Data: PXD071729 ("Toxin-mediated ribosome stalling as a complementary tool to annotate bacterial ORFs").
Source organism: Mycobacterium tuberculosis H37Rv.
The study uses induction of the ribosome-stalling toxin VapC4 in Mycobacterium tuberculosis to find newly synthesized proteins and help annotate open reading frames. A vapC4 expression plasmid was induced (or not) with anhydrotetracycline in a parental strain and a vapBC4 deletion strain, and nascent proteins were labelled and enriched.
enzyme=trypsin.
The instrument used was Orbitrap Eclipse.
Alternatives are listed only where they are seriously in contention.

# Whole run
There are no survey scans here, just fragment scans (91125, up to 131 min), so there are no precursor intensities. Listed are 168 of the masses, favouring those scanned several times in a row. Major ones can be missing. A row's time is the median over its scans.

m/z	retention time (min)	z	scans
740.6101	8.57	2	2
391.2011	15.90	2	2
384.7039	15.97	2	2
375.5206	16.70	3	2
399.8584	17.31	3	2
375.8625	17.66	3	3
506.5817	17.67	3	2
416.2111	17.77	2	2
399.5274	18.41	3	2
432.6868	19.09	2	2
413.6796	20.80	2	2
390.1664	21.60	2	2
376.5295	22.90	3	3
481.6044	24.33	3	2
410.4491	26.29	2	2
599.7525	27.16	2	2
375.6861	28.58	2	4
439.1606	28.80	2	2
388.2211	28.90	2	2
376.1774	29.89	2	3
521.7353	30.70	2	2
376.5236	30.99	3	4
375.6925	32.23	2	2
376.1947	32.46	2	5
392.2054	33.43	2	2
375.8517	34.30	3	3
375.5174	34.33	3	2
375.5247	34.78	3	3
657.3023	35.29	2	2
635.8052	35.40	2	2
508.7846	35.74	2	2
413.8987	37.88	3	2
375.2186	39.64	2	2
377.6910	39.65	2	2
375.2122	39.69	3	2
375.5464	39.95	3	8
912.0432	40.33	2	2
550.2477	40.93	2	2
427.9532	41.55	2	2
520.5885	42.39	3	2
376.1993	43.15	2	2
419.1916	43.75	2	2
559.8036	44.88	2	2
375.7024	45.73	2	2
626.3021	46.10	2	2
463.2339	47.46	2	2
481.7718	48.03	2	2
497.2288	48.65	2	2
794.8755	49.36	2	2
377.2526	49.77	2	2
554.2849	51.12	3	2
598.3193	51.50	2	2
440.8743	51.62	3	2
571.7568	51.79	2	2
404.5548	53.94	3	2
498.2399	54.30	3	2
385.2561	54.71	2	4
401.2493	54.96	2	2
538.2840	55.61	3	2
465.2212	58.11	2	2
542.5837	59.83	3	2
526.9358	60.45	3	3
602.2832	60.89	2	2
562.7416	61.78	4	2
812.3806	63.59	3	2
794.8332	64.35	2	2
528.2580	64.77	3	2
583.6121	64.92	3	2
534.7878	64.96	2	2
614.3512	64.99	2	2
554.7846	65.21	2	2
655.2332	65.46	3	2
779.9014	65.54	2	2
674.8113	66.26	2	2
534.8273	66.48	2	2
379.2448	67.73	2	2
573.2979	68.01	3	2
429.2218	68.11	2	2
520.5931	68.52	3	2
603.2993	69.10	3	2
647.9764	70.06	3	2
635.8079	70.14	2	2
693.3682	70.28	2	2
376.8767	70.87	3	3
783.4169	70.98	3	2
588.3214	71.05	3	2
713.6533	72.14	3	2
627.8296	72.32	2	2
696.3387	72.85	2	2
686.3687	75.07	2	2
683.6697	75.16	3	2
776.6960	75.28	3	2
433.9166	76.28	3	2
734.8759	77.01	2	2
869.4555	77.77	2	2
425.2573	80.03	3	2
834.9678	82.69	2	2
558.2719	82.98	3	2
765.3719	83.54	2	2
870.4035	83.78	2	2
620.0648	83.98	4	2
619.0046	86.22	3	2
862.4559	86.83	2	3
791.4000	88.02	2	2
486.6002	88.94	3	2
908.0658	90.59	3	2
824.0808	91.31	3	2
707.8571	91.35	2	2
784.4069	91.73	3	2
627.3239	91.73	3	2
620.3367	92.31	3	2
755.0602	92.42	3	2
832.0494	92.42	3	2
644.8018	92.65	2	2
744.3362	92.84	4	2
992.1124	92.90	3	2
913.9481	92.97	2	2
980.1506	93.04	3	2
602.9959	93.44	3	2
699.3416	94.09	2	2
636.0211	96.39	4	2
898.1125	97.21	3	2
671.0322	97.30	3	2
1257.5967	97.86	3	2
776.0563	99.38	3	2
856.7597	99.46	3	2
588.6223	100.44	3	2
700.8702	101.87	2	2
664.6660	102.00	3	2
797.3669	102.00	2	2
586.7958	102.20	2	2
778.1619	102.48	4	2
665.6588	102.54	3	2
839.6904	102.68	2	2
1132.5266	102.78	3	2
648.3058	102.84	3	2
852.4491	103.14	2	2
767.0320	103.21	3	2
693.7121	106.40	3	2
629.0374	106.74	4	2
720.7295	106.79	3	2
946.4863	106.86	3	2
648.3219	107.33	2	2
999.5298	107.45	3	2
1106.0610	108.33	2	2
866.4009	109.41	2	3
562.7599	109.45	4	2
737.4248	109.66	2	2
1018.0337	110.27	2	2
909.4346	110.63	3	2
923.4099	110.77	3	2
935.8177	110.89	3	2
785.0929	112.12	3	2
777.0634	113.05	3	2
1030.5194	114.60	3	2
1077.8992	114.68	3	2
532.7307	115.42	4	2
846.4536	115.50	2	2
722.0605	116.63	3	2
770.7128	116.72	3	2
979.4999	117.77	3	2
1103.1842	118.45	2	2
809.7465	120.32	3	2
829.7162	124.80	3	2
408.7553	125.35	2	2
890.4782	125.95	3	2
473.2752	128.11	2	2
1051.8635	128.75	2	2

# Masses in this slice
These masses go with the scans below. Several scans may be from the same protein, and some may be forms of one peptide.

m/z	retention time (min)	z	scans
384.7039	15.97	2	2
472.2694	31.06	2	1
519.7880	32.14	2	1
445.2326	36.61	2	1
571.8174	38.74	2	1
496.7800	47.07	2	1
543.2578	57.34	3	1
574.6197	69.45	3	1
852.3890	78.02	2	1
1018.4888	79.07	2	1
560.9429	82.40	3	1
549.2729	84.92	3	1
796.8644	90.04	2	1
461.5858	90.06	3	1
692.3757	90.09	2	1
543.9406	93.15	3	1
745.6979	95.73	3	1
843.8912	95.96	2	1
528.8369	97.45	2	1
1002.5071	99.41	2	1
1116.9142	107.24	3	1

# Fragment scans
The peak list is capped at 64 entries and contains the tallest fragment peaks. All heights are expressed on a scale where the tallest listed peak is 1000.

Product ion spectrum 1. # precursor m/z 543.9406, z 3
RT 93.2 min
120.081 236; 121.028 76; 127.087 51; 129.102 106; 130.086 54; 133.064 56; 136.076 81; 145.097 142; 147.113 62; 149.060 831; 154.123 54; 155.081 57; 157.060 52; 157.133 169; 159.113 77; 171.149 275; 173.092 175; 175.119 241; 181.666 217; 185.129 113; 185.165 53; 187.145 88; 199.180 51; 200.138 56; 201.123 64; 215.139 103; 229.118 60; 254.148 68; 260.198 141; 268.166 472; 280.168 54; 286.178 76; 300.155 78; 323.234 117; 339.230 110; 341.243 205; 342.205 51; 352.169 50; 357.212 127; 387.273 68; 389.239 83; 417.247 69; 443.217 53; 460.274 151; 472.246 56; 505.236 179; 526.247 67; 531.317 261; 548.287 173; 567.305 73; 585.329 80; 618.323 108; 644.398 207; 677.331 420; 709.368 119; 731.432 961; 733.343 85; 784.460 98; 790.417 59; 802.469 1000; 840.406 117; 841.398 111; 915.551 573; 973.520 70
Matched peaks: 677.331 [y5], 175.119 [y1], 173.092 [b2], 548.287 [y4], 145.097 [a2], 709.368 [b7], 840.406 [b8], 417.247 [y3], 790.417 [y6], 155.081 [b2-H2O]
Best hit: ATGHITQMIEMIER
ID confidence: high
Another precursor seems to contribute: ATLASLAAELK, charge 2, m/z 544.32; its peaks: 147.113 [y1], 260.198 [y2], 286.178 [b3], 357.212 [b4], 389.239 [y3], 531.317 [y5], 644.398 [y6], 731.432 [y7], 802.469 [y8], 915.551 [y9]

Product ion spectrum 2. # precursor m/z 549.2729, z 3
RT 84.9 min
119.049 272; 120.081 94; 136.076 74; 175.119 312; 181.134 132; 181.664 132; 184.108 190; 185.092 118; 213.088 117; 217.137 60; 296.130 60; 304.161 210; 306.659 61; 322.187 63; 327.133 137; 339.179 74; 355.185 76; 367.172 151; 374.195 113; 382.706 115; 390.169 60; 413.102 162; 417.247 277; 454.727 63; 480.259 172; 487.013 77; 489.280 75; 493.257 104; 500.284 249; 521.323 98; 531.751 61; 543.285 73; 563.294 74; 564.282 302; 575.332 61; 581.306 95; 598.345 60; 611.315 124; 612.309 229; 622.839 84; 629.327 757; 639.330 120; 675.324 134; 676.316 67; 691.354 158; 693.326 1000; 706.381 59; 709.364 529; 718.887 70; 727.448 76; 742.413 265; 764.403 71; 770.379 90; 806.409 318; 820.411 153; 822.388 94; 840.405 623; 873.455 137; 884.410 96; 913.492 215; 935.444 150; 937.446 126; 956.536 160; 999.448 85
Relative to scan 1, the neutral mass is about 16.00 Da heavier. Recurring here: scan 1's b7, b8, y1 and y3. Shifted by that mass: scan 1's y4 to 564.282, y5 to 693.326, y6 to 806.409.
Matched peaks: 693.326 [y5], 629.327 [y5-CH4SO], 840.405 [b8], 709.364 [b7], 806.409 [y6], 175.119 [y1], 564.282 [y4], 417.247 [y3], 742.413 [y6-CH4SO], 500.284 [y4-CH4SO], 304.161 [y2], 480.259 [b5], 691.354 [b7-H2O], 367.172 [b4], 873.455 [y7-CH4SO], 937.446 [y7], 581.306 [b6], 822.388 [b8-H2O], 355.185 [b7²⁺], 563.294 [b6-H2O], 339.179 [a4], 390.169 [internal IEM[Oxidation]]
Best hit: ATGHITQMIEM[Oxidation]IER
ID confidence: high

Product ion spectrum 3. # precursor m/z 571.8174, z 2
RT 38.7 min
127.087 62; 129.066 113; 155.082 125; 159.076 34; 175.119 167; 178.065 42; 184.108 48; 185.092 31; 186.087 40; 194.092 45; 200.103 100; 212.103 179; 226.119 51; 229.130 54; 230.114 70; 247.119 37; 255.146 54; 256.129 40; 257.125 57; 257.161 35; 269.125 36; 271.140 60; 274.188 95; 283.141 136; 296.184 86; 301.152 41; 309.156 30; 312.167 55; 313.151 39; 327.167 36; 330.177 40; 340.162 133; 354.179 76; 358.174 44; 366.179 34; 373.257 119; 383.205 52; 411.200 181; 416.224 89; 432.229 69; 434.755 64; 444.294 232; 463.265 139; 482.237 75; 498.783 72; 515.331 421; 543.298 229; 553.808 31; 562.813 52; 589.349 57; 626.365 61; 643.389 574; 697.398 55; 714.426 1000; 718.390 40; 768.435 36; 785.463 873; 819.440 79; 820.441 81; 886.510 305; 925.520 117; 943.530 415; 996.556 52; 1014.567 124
Matched peaks: 714.426 [y7], 785.463 [y8], 643.389 [y6], 515.331 [y5], 943.530 [y10], 886.510 [y9], 444.294 [y4], 411.200 [b6-H2O], 212.103 [internal AGT-H2O], 175.119 [y1], 463.265 [y10-H2O²⁺], 340.162 [b5-H2O], 1014.567 [y11], 373.257 [y3], 925.520 [y10-H2O], 129.066 [b2], 200.103 [b3], 274.188 [y2], 482.237 [b7-H2O], 498.783 [y11-H2O²⁺], 230.114 [internal AGT], 434.755 [y9-H2O²⁺], 626.365 [y6-NH3], 271.140 [internal AAQ], 257.125 [b4], 697.398 [y7-NH3], 229.130 [a4], 996.556 [y11-H2O], 562.813 [prec-H2O²⁺], 358.174 [b5], 301.152 [internal AAGT], 330.177 [a5], 768.435 [y8-NH3], 257.161 [y2-NH3], 159.076 [internal GT]
Best hit: GAAGTAAQAAVVR
ID confidence: high

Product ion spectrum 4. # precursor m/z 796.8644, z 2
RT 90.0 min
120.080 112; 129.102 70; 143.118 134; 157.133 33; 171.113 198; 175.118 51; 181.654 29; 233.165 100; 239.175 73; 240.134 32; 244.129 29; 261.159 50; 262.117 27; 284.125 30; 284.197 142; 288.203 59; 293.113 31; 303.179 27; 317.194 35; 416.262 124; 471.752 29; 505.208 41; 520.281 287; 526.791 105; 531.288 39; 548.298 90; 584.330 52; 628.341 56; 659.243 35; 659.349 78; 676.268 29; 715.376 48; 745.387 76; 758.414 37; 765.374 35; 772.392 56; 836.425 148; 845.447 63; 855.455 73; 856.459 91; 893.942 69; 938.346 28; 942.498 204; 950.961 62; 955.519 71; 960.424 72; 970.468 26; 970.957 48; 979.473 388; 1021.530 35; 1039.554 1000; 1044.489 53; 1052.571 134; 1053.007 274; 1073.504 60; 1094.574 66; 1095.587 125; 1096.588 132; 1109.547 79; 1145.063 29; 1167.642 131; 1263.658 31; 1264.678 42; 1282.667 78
Matched peaks: 960.424 [y8], 1073.504 [y9], 628.341 [y5], 175.118 [y1], 531.288 [y4], 303.179 [y2]
Best hit: AMM[Oxidation]GILGC[Carbamidomethyl]DPLDQR
ID confidence: medium
Close rivals: AM[Oxidation]MGILGC[Carbamidomethyl]DPLDQR (very low)
Same sequence; the site is what is uncertain.
Another precursor seems to contribute: VALFGNDGANFDKPPSVQDVAAR, charge 3, m/z 796.74; its peaks: 171.113 [b2], 284.197 [b3], 317.194 [y3], 416.262 [y4], 659.349 [y6], 758.414 [y7], 845.447 [y8], 942.498 [y9], 1039.554 [y10], 1167.642 [y11], 1282.667 [y12]

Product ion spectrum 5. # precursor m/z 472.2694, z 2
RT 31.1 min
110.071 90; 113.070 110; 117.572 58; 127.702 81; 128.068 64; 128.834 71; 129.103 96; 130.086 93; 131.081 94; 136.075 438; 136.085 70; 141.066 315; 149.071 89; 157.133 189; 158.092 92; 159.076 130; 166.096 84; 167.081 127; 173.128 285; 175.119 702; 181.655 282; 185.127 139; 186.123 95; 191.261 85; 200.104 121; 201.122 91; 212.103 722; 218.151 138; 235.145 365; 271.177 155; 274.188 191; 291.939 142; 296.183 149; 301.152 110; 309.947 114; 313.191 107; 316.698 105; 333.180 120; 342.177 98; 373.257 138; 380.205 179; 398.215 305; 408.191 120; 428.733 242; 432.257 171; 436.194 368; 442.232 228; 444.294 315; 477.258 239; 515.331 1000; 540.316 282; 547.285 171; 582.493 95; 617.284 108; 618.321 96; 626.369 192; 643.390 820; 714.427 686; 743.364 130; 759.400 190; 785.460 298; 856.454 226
Compared with scan 3, this peptide measures about 199.10 Da lighter. The peaks in common include that scan's y1, y2, y3, y4, y5, y6, y7 and y8. Moved by the same mass: that scan's b5 to 159.076 (b2 here).
Matched peaks: 515.331 [y5], 643.390 [y6], 212.103 [b3-H2O], 175.119 [y1], 714.427 [y7], 444.294 [y4], 141.066 [b2-H2O], 785.460 [y8], 626.369 [y6-NH3], 274.188 [y2], 373.257 [y3], 159.076 [b2], 200.104 [internal AQ], 301.152 [b4], 342.177 [internal AAQA], 131.081 [a2], 158.092 [y1-NH3]
Best hit: GTAAQAAVVR
ID confidence: high

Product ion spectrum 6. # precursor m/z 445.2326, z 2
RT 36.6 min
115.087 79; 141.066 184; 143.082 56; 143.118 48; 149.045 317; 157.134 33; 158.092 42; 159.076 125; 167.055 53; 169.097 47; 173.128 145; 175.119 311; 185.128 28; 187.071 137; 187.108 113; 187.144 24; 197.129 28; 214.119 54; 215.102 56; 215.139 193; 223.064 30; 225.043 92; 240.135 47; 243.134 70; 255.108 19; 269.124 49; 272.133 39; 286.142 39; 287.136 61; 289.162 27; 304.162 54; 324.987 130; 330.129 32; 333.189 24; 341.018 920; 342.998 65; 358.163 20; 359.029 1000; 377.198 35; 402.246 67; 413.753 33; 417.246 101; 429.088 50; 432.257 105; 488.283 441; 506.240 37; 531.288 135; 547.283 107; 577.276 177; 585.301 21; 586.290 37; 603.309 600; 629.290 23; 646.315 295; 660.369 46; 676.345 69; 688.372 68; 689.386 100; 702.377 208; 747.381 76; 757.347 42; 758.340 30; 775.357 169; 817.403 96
Matched peaks: 175.119 [y1], 577.276 [y5], 115.087 [a2], 747.381 [y7], 676.345 [y6], 143.082 [b2], 214.119 [b3], 158.092 [y1-NH3], 506.240 [y4], 377.198 [y3]
Best hit: AAAVAEAMR
ID confidence: fairly high
Another precursor seems to contribute: ADVDAIER, charge 2, m/z 444.73; its peaks: 187.071 [b2], 286.142 [b3], 304.162 [y2], 417.246 [y3], 488.283 [y4], 603.309 [y5], 702.377 [y6], 817.403 [y7]

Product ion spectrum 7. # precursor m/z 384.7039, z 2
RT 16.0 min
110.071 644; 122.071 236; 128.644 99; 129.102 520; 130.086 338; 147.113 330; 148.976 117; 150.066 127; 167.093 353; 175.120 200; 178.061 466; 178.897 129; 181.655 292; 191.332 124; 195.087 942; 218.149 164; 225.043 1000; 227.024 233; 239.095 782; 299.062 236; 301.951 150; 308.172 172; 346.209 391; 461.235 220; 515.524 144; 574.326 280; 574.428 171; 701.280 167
Matched peaks: 195.087 [b2], 110.071 [H immonium], 129.102 [y1-H2O], 346.209 [y4], 167.093 [a2], 130.086 [y1-NH3], 147.113 [y1], 461.235 [y5], 308.172 [b3], 218.149 [y2]
Best hit: GHLDAGAK
ID confidence: high

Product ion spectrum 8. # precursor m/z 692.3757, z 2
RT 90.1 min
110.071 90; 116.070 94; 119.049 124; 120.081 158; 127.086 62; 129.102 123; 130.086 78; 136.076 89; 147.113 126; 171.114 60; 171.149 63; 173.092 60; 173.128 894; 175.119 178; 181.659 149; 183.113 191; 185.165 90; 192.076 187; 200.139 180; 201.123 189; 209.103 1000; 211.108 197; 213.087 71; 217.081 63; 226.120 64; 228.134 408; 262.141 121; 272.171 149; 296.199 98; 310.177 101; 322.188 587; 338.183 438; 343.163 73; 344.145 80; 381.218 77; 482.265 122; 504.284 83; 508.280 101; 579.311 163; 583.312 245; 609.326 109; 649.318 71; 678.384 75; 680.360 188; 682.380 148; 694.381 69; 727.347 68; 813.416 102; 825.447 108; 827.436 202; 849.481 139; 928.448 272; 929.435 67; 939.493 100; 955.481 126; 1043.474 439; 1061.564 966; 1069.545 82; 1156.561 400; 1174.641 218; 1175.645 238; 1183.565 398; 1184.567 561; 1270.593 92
Matched peaks: 209.103 [b2], 1061.564 [y9], 322.188 [b3], 338.183 [y2], 1175.645 [y10 13C], 1174.641 [y10], 175.119 [y1], 579.311 [y10-NH3²⁺], 849.481 [y7], 110.071 [H immonium], 136.076 [Y immonium]
Best hit: AHLPDVALLDYR as its M+1 isotope
ID confidence: medium

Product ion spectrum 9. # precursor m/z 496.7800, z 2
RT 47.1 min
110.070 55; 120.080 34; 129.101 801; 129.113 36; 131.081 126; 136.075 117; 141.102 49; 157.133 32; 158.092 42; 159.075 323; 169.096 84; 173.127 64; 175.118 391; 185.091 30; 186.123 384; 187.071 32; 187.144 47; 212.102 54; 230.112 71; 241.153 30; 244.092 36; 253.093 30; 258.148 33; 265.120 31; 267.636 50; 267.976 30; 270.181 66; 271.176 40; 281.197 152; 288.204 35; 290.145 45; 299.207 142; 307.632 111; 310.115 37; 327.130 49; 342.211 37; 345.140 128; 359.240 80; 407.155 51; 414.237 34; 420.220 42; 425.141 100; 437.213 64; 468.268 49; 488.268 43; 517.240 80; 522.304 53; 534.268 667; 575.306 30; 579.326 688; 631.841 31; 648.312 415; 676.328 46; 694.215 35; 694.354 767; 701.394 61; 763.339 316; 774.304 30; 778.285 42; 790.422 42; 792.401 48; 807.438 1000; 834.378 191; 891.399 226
Matched peaks: 807.438 [y7], 694.354 [y6], 579.326 [y5], 175.118 [y1], 186.123 [b2], 281.197 [b3-H2O], 299.207 [b3], 136.075 [Y immonium], 169.096 [b2-NH3], 359.240 [y3], 522.304 [y4], 407.155 [internal DGYA], 468.268 [y8²⁺], 488.268 [prec-NH3²⁺], 158.092 [y1-NH3], 790.422 [y7-NH3], 271.176 [y2-NH3], 342.211 [y3-NH3], 129.113 [R immonium], 288.204 [y2], 414.237 [b4]
Best hit: GKLDGYALR
ID confidence: high
Another precursor seems to contribute: TGADNPFDR, charge 2, m/z 496.72; its peaks: 159.075 [b2], 230.112 [b3], 290.145 [y2], 345.140 [b4], 437.213 [y3], 534.268 [y4], 648.312 [y5], 763.339 [y6], 834.378 [y7], 891.399 [y8]

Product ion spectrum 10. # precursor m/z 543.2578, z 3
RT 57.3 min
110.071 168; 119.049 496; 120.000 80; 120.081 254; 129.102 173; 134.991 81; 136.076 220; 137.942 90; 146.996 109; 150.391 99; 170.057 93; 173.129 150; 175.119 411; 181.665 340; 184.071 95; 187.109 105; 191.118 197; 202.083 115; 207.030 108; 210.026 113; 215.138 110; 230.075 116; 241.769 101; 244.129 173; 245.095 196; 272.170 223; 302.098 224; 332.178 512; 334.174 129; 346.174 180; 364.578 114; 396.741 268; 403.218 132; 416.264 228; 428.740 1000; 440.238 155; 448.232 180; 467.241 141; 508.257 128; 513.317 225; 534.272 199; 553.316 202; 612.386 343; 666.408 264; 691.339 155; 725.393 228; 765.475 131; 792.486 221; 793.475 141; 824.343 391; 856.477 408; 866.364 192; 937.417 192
Matched peaks: 175.119 [y1], 824.343 [y7], 937.417 [y8], 346.174 [b6²⁺], 448.232 [y4], 110.071 [H immonium], 691.339 [b6], 467.241 [b8²⁺]
Best hit: GRPGWHLEC[Carbamidomethyl]SAMAR
ID confidence: fairly high

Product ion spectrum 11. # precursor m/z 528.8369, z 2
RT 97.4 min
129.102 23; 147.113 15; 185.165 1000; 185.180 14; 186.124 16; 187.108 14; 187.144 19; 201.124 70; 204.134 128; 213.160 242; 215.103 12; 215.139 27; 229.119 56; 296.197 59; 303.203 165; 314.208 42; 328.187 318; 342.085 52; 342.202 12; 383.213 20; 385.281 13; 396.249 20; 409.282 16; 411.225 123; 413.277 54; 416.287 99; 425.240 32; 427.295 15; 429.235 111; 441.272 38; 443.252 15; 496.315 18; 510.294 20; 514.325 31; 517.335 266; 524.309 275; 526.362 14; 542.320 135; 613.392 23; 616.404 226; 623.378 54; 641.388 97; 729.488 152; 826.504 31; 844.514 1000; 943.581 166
Matched peaks: 185.165 [a2], 844.514 [y8], 328.187 [b3], 517.335 [y5], 213.160 [b2], 616.404 [y6], 943.581 [y9], 303.203 [y3], 729.488 [y7], 204.134 [y2], 429.235 [internal DLVT], 416.287 [y4], 641.388 [b6], 201.124 [internal VT], 296.197 [internal LVT-H2O], 229.119 [internal DL], 413.277 [a4], 623.378 [b6-H2O], 314.208 [internal LVT], 441.272 [b4], 826.504 [y8-H2O], 215.139 [internal TL], 613.392 [a6], 129.102 [y1-H2O], 187.144 [internal TL-CO], 186.124 [y2-H2O], 427.295 [internal LVTL], 147.113 [y1], 187.108 [y2-NH3], 215.103 [internal VD]
Best hit: LVDLVTLVGK
ID confidence: high

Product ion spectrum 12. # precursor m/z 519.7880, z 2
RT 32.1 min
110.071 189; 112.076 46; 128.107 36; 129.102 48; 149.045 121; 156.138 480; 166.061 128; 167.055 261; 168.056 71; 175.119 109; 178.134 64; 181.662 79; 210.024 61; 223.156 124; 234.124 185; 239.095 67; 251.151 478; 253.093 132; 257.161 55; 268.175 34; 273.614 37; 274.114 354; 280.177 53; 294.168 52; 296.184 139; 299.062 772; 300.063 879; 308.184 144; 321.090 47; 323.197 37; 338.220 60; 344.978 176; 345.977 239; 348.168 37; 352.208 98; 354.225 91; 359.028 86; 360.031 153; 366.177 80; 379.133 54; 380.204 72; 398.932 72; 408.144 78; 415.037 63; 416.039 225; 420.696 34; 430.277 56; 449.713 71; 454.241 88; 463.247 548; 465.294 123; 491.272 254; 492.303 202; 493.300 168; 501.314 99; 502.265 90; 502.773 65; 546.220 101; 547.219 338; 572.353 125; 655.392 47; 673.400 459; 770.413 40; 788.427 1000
Matched peaks: 788.427 [y8], 463.247 [y9²⁺], 251.151 [b2], 673.400 [y7], 110.071 [H immonium], 572.353 [y6], 223.156 [a2], 175.119 [y1], 501.314 [y5], 454.241 [y9-H2O²⁺], 366.177 [b3], 430.277 [y4], 257.161 [y2-NH3], 655.392 [y7-H2O], 770.413 [y8-H2O], 348.168 [b3-H2O]
Best hit: LHDTAAGVVR
ID confidence: high

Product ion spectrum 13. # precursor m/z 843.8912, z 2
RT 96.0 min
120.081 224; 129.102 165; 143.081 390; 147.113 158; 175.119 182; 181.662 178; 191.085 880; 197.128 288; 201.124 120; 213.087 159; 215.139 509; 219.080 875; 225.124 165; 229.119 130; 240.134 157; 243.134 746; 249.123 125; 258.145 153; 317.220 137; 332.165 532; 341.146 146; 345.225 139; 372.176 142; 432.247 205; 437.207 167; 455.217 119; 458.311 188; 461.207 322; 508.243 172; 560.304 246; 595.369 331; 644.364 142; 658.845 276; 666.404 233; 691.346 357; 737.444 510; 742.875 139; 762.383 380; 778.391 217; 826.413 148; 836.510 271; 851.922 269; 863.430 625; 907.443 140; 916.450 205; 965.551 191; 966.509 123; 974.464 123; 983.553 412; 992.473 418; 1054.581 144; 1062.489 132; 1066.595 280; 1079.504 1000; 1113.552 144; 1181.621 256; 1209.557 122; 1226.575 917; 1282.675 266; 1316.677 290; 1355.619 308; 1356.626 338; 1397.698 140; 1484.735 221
Matched peaks: 1079.504 [y10], 1226.575 [y11], 191.085 [a2], 219.080 [b2], 863.430 [y8], 332.165 [b3], 992.473 [y9], 762.383 [y7], 691.346 [y6], 1356.626 [y12 13C], 461.207 [b4], 1355.619 [y12], 560.304 [y5], 120.081 [F immonium], 432.247 [y4], 129.102 [y1-H2O], 147.113 [y1], 317.220 [y3], 1062.489 [y10-NH3], 974.464 [y9-H2O], 1209.557 [y11-NH3]
Best hit: SMLEFSETAMQDAVK
ID confidence: high
Another precursor seems to contribute: ELETAGVEFASDTDTEVAAHLVAR, charge 3, m/z 844.41; its peaks: 175.119 [y1], 243.134 [b2], 345.225 [y3], 372.176 [b3], 458.311 [y4], 595.369 [y5], 666.404 [y6], 737.444 [y7], 836.510 [y8], 965.551 [y9], 1282.675 [y12], 1397.698 [y13], 1484.735 [y14]

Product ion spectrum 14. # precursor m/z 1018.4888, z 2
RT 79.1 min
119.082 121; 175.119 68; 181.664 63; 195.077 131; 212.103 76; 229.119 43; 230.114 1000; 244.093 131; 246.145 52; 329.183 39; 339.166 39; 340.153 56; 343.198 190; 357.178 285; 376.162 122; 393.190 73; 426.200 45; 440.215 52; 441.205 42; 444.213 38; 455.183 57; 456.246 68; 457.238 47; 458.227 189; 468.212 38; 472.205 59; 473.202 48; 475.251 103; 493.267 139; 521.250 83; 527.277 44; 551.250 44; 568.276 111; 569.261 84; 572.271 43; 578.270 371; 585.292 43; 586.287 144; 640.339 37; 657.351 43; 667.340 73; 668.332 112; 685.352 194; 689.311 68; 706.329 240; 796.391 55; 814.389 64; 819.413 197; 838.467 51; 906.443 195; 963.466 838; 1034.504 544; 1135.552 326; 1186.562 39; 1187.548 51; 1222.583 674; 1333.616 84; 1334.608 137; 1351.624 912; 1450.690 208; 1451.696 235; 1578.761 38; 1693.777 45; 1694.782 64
Matched peaks: 230.114 [b2], 1351.624 [y12], 963.466 [y8], 1222.583 [y11], 1034.504 [y9], 578.270 [y4], 1135.552 [y10], 357.178 [internal QID], 706.329 [y5], 1451.696 [y13 13C], 1450.690 [y13], 819.413 [y6], 906.443 [y7], 685.352 [b6], 343.198 [b3], 458.227 [b4], 586.287 [b5], 1334.608 [y12-NH3], 244.093 [internal DQ], 376.162 [y2-NH3], 668.332 [b6-NH3], 568.276 [y10²⁺], 569.261 [b5-NH3], 1333.616 [y12-H2O], 521.250 [y3], 212.103 [b2-H2O], 393.190 [y2], 667.340 [b6-H2O], 175.119 [y1], 456.246 [internal IDQV], 814.389 [b7], 1694.782 [y15 13C], 472.205 [internal DQVE], 796.391 [b7-H2O], 440.215 [b4-H2O], 1693.777 [y15], 229.119 [internal ID], 329.183 [internal SLQ], 444.213 [internal QVES], 1578.761 [y14]
Best hit: TQIDQVESTAGSLQGQW[Dioxidation]R
ID confidence: fairly high

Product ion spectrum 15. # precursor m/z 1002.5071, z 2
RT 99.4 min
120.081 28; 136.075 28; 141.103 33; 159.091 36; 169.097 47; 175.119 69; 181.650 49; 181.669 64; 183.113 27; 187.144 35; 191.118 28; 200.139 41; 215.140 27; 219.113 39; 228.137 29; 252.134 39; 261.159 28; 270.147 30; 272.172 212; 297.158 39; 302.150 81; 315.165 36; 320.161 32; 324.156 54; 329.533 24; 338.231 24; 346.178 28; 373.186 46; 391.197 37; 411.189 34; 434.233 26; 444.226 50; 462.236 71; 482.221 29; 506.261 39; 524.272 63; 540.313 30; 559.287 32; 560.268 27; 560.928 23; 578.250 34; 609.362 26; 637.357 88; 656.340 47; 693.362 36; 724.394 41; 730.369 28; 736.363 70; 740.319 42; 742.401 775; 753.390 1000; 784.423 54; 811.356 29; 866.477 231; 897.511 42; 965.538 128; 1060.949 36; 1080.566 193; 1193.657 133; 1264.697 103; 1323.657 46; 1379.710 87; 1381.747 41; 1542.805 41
Matched peaks: 753.390 [y7], 866.477 [y8], 272.172 [y2], 1080.566 [y10], 1193.657 [y11], 965.538 [y9], 1264.697 [y12], 1379.710 [y13], 302.150 [b3-H2O], 462.236 [b5], 736.363 [y7-NH3], 175.119 [y1], 444.226 [b5-H2O], 656.340 [y6], 373.186 [b4-H2O], 740.319 [b7], 1542.805 [y14], 219.113 [b2], 391.197 [b4], 320.161 [b3], 559.287 [y5], 811.356 [b8], 191.118 [a2], 136.075 [Y immonium], 120.081 [F immonium]
Best hit: AFTAAYDALDVLPPSAEPR
ID confidence: high

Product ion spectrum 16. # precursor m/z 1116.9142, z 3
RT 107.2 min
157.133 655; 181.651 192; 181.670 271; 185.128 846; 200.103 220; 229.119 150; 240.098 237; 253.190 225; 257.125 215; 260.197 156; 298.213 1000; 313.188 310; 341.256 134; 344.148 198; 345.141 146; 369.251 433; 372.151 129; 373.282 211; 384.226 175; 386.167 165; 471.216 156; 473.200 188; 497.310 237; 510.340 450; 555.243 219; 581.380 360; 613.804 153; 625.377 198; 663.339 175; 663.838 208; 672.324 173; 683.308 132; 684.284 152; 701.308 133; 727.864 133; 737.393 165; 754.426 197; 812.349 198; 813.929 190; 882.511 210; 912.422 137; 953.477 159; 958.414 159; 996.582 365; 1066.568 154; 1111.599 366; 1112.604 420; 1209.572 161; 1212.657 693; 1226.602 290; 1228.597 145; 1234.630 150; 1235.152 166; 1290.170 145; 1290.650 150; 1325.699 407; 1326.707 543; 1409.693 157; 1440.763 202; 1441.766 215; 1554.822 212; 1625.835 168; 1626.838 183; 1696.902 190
Matched peaks: 298.213 [b3], 185.128 [b2], 1212.657 [y11], 157.133 [a2], 510.340 [y4], 369.251 [b4], 1112.604 [y10 13C], 1111.599 [y10], 996.582 [y9], 581.380 [y5], 313.188 [internal LAQ], 1226.602 [b12], 497.310 [b5], 200.103 [internal AQ], 1441.766 [y13 13C], 257.125 [internal QQ], 1554.822 [y14], 373.282 [y3], 1440.763 [y13], 344.148 [internal DVE], 625.377 [b6], 1696.902 [y16], 1626.838 [y15 13C], 1625.835 [y15], 386.167 [internal QQE], 737.393 [b7-NH3], 1209.572 [b12-NH3], 260.197 [y2], 229.119 [internal VE], 345.141 [internal GTAD], 341.256 [a4], 372.151 [internal AAND]
Best hit: ALLAQQEQGTADVEVVAANDITDNSTLAHLLK
ID confidence: high

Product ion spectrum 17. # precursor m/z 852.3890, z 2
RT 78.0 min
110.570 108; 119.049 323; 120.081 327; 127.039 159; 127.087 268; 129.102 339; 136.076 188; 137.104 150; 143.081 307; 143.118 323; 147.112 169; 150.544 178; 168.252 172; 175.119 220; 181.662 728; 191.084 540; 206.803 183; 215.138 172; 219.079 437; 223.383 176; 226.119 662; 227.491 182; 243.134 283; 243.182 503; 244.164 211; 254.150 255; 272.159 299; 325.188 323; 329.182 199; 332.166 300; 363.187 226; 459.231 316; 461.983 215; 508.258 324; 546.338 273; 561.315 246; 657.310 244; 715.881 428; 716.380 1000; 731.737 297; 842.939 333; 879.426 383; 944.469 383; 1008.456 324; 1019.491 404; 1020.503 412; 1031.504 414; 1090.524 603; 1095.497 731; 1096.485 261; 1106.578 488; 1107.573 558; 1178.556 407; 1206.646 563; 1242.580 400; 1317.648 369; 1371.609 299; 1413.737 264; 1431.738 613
Matched peaks: 1095.497 [y10], 191.084 [a2], 219.079 [b2], 1031.504 [y10-CH4SO], 1242.580 [y11], 944.469 [y9-CH4SO], 879.426 [y8], 129.102 [y1-H2O], 120.081 [F immonium], 1008.456 [y9], 332.166 [b3], 1371.609 [y12], 147.112 [y1]
Best hit: SMLEFSETAM[Oxidation]QDAVK as its M+1 isotope
ID confidence: high

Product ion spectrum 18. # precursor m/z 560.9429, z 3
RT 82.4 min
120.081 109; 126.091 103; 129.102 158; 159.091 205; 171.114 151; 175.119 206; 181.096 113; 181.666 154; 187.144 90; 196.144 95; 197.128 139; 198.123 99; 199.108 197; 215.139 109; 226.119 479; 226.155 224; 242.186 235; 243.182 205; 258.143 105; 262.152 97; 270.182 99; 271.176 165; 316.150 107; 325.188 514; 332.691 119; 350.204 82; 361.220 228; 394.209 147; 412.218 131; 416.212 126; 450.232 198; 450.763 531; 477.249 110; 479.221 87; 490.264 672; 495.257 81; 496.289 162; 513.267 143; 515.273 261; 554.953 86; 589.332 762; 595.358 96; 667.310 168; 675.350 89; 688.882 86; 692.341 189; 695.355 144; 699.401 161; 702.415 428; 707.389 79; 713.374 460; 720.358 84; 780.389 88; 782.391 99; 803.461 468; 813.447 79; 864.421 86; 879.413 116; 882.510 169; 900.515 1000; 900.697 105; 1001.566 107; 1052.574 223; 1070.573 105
Matched peaks: 226.119 [b5-H2O²⁺], 713.374 [y6], 515.273 [y4], 175.119 [y1], 159.091 [W immonium], 450.232 [y7²⁺], 394.209 [b4-H2O], 695.355 [y6-H2O], 412.218 [b4], 258.143 [y4²⁺]
Best hit: GEKPGEPSWPTPWGR
ID confidence: fairly high

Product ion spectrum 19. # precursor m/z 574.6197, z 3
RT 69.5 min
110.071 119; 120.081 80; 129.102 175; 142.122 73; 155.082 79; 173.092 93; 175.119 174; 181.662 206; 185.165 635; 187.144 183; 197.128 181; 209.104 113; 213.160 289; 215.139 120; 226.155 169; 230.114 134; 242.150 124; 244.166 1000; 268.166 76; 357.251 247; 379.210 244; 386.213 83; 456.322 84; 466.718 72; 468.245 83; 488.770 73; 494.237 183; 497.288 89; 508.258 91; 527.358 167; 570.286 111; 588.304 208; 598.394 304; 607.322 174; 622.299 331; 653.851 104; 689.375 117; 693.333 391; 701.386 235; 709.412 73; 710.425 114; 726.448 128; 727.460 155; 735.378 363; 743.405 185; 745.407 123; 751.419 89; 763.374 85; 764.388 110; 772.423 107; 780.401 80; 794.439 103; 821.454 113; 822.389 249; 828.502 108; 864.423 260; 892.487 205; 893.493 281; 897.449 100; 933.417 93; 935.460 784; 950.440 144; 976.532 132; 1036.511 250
Matched peaks: 693.333 [y6], 622.299 [y5], 822.389 [y7], 701.386 [b7], 588.304 [b6], 175.119 [y1], 950.440 [y8], 570.286 [b6-H2O], 772.423 [b8], 173.092 [b3²⁺], 933.417 [y8-NH3], 120.081 [F immonium], 466.718 [y8-H2O²⁺]
Best hit: KTDAATLAQEAGNFER
ID confidence: high

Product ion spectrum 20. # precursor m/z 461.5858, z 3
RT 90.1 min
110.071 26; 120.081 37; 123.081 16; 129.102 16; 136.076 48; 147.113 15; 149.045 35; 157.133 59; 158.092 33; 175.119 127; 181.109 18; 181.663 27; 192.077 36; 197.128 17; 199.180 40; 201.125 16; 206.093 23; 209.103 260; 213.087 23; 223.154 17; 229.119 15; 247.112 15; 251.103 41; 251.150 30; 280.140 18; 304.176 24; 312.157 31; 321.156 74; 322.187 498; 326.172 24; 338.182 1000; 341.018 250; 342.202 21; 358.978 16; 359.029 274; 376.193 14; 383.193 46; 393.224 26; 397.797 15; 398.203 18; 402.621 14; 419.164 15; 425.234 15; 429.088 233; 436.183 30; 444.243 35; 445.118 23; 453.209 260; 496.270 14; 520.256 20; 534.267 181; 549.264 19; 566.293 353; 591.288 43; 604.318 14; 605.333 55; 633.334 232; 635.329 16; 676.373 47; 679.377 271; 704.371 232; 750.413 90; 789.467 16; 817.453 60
Matched peaks: 338.182 [y2], 322.187 [b3], 566.293 [y4], 679.377 [y5], 453.209 [y3], 209.103 [b2], 633.334 [b6], 704.371 [b7], 534.267 [b5], 175.119 [y1], 750.413 [y6], 321.156 [y2-NH3], 817.453 [b8], 136.076 [Y immonium], 676.373 [a7], 383.193 [internal PDVA], 158.092 [y1-NH3], 312.157 [internal PDV], 251.150 [internal HL], 436.183 [y3-NH3], 110.071 [H immonium], 304.176 [b3-H2O], 326.172 [internal LPD], 213.087 [internal PD], 342.202 [internal LLD], 549.264 [y4-NH3], 181.109 [a2], 223.154 [internal HL-CO], 201.125 [internal LD-CO], 229.119 [internal LD]
Best hit: AHLPDVALLDYR
ID confidence: high

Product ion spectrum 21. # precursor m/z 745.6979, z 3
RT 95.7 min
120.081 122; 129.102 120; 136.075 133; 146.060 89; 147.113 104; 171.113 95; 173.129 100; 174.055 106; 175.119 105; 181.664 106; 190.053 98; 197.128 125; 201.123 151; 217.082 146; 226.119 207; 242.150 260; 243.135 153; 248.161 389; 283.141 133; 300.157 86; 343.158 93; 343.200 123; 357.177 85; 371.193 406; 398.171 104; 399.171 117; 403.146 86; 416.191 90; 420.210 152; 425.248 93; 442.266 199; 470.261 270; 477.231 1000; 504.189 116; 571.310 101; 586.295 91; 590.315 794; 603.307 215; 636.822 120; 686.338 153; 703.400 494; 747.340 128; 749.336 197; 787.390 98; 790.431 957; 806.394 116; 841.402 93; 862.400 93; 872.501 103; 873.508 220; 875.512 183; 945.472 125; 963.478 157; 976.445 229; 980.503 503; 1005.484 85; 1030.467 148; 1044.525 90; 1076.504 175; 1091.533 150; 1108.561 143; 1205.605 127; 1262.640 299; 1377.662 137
Matched peaks: 477.231 [y5], 790.431 [y8], 590.315 [y6], 980.503 [y9], 703.400 [y7], 371.193 [b4], 248.161 [y2], 1262.640 [y12], 470.261 [b5], 242.150 [b3], 603.307 [y11²⁺], 226.119 [internal PQ], 442.266 [a5], 963.478 [y9-NH3], 686.338 [b7], 243.135 [internal IE], 420.210 [y4], 201.123 [internal VT], 1091.533 [y10-NH3], 1030.467 [b11], 217.082 [internal TD], 1108.561 [y10], 1377.662 [y13], 283.141 [internal GPQ], 343.200 [y7-H2O²⁺], 129.102 [y1-H2O], 147.113 [y1], 571.310 [b6], 173.129 [internal VT-CO], 787.390 [b8], 171.113 [internal GI], 416.191 [internal PQW[Trp->Kynurenin]], 403.146 [internal DTAD], 300.157 [internal GIE]
Best hit: AGIEVTDTADGPQW[Trp->Kynurenin]SLLGGDTK
ID confidence: fairly high

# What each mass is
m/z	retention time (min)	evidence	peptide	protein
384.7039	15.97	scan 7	GHLDAGAK	gap
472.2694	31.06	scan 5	GTAAQAAVVR	esxB
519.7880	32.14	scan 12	LHDTAAGVVR	cysS
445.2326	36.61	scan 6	AAAVAEAMR	narL
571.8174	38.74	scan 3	GAAGTAAQAAVVR	esxB
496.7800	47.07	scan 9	GKLDGYALR	gap
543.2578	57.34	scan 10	GRPGWHLEC[Carbamidomethyl]SAMAR	cysS
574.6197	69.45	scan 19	KTDAATLAQEAGNFER	esxB
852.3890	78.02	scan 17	SMLEFSETAM[Oxidation]QDAVK as its M+1 isotope	cysS
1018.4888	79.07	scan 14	TQIDQVESTAGSLQGQW[Dioxidation]R	esxB
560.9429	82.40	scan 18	GEKPGEPSWPTPWGR	cysS
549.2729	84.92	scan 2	ATGHITQMIEM[Oxidation]IER	cysS
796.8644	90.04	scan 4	AMM[Oxidation]GILGC[Carbamidomethyl]DPLDQR (site uncertain)	cysS
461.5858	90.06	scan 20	AHLPDVALLDYR	narL
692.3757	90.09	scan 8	AHLPDVALLDYR as its M+1 isotope (uncertain)	narL, if the peptide is right
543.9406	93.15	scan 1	ATGHITQMIEMIER	cysS
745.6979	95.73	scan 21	AGIEVTDTADGPQW[Trp->Kynurenin]SLLGGDTK	cysS
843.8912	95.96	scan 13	SMLEFSETAMQDAVK	cysS
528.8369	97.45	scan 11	LVDLVTLVGK	gap
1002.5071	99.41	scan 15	AFTAAYDALDVLPPSAEPR	cysS
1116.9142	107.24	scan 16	ALLAQQEQGTADVEVVAANDITDNSTLAHLLK	gap

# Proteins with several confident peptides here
- Scans 1, 2, 4, 10, 12, 13, 15, 17, 18 and 21: 8 peptides of Cysteine--tRNA ligase (cysS, P9WFW1). These scans cover residues 9-18, 100-132, 188-216, 301-315, 388-401 and 448-469 of its 469 residues.
- Scans 3, 5, 14 and 19: 4 peptides of ESAT-6-like protein EsxB (esxB, P9WNK5). These scans cover residues 5-20 and 27-57 of its 100 residues.
- Scans 6 and 20: 2 peptides of Probable transcriptional regulatory protein NarL (narL, P9WGM5). These scans cover residues 52-63 and 203-211 of its 216 residues. Scan 8 may belong here too.
- Scans 7, 9, 11 and 16: 4 peptides of Glyceraldehyde-3-phosphate dehydrogenase (gap, P9WN83). These scans cover residues 20-51, 115-122, 231-239 and 328-337 of its 339 residues.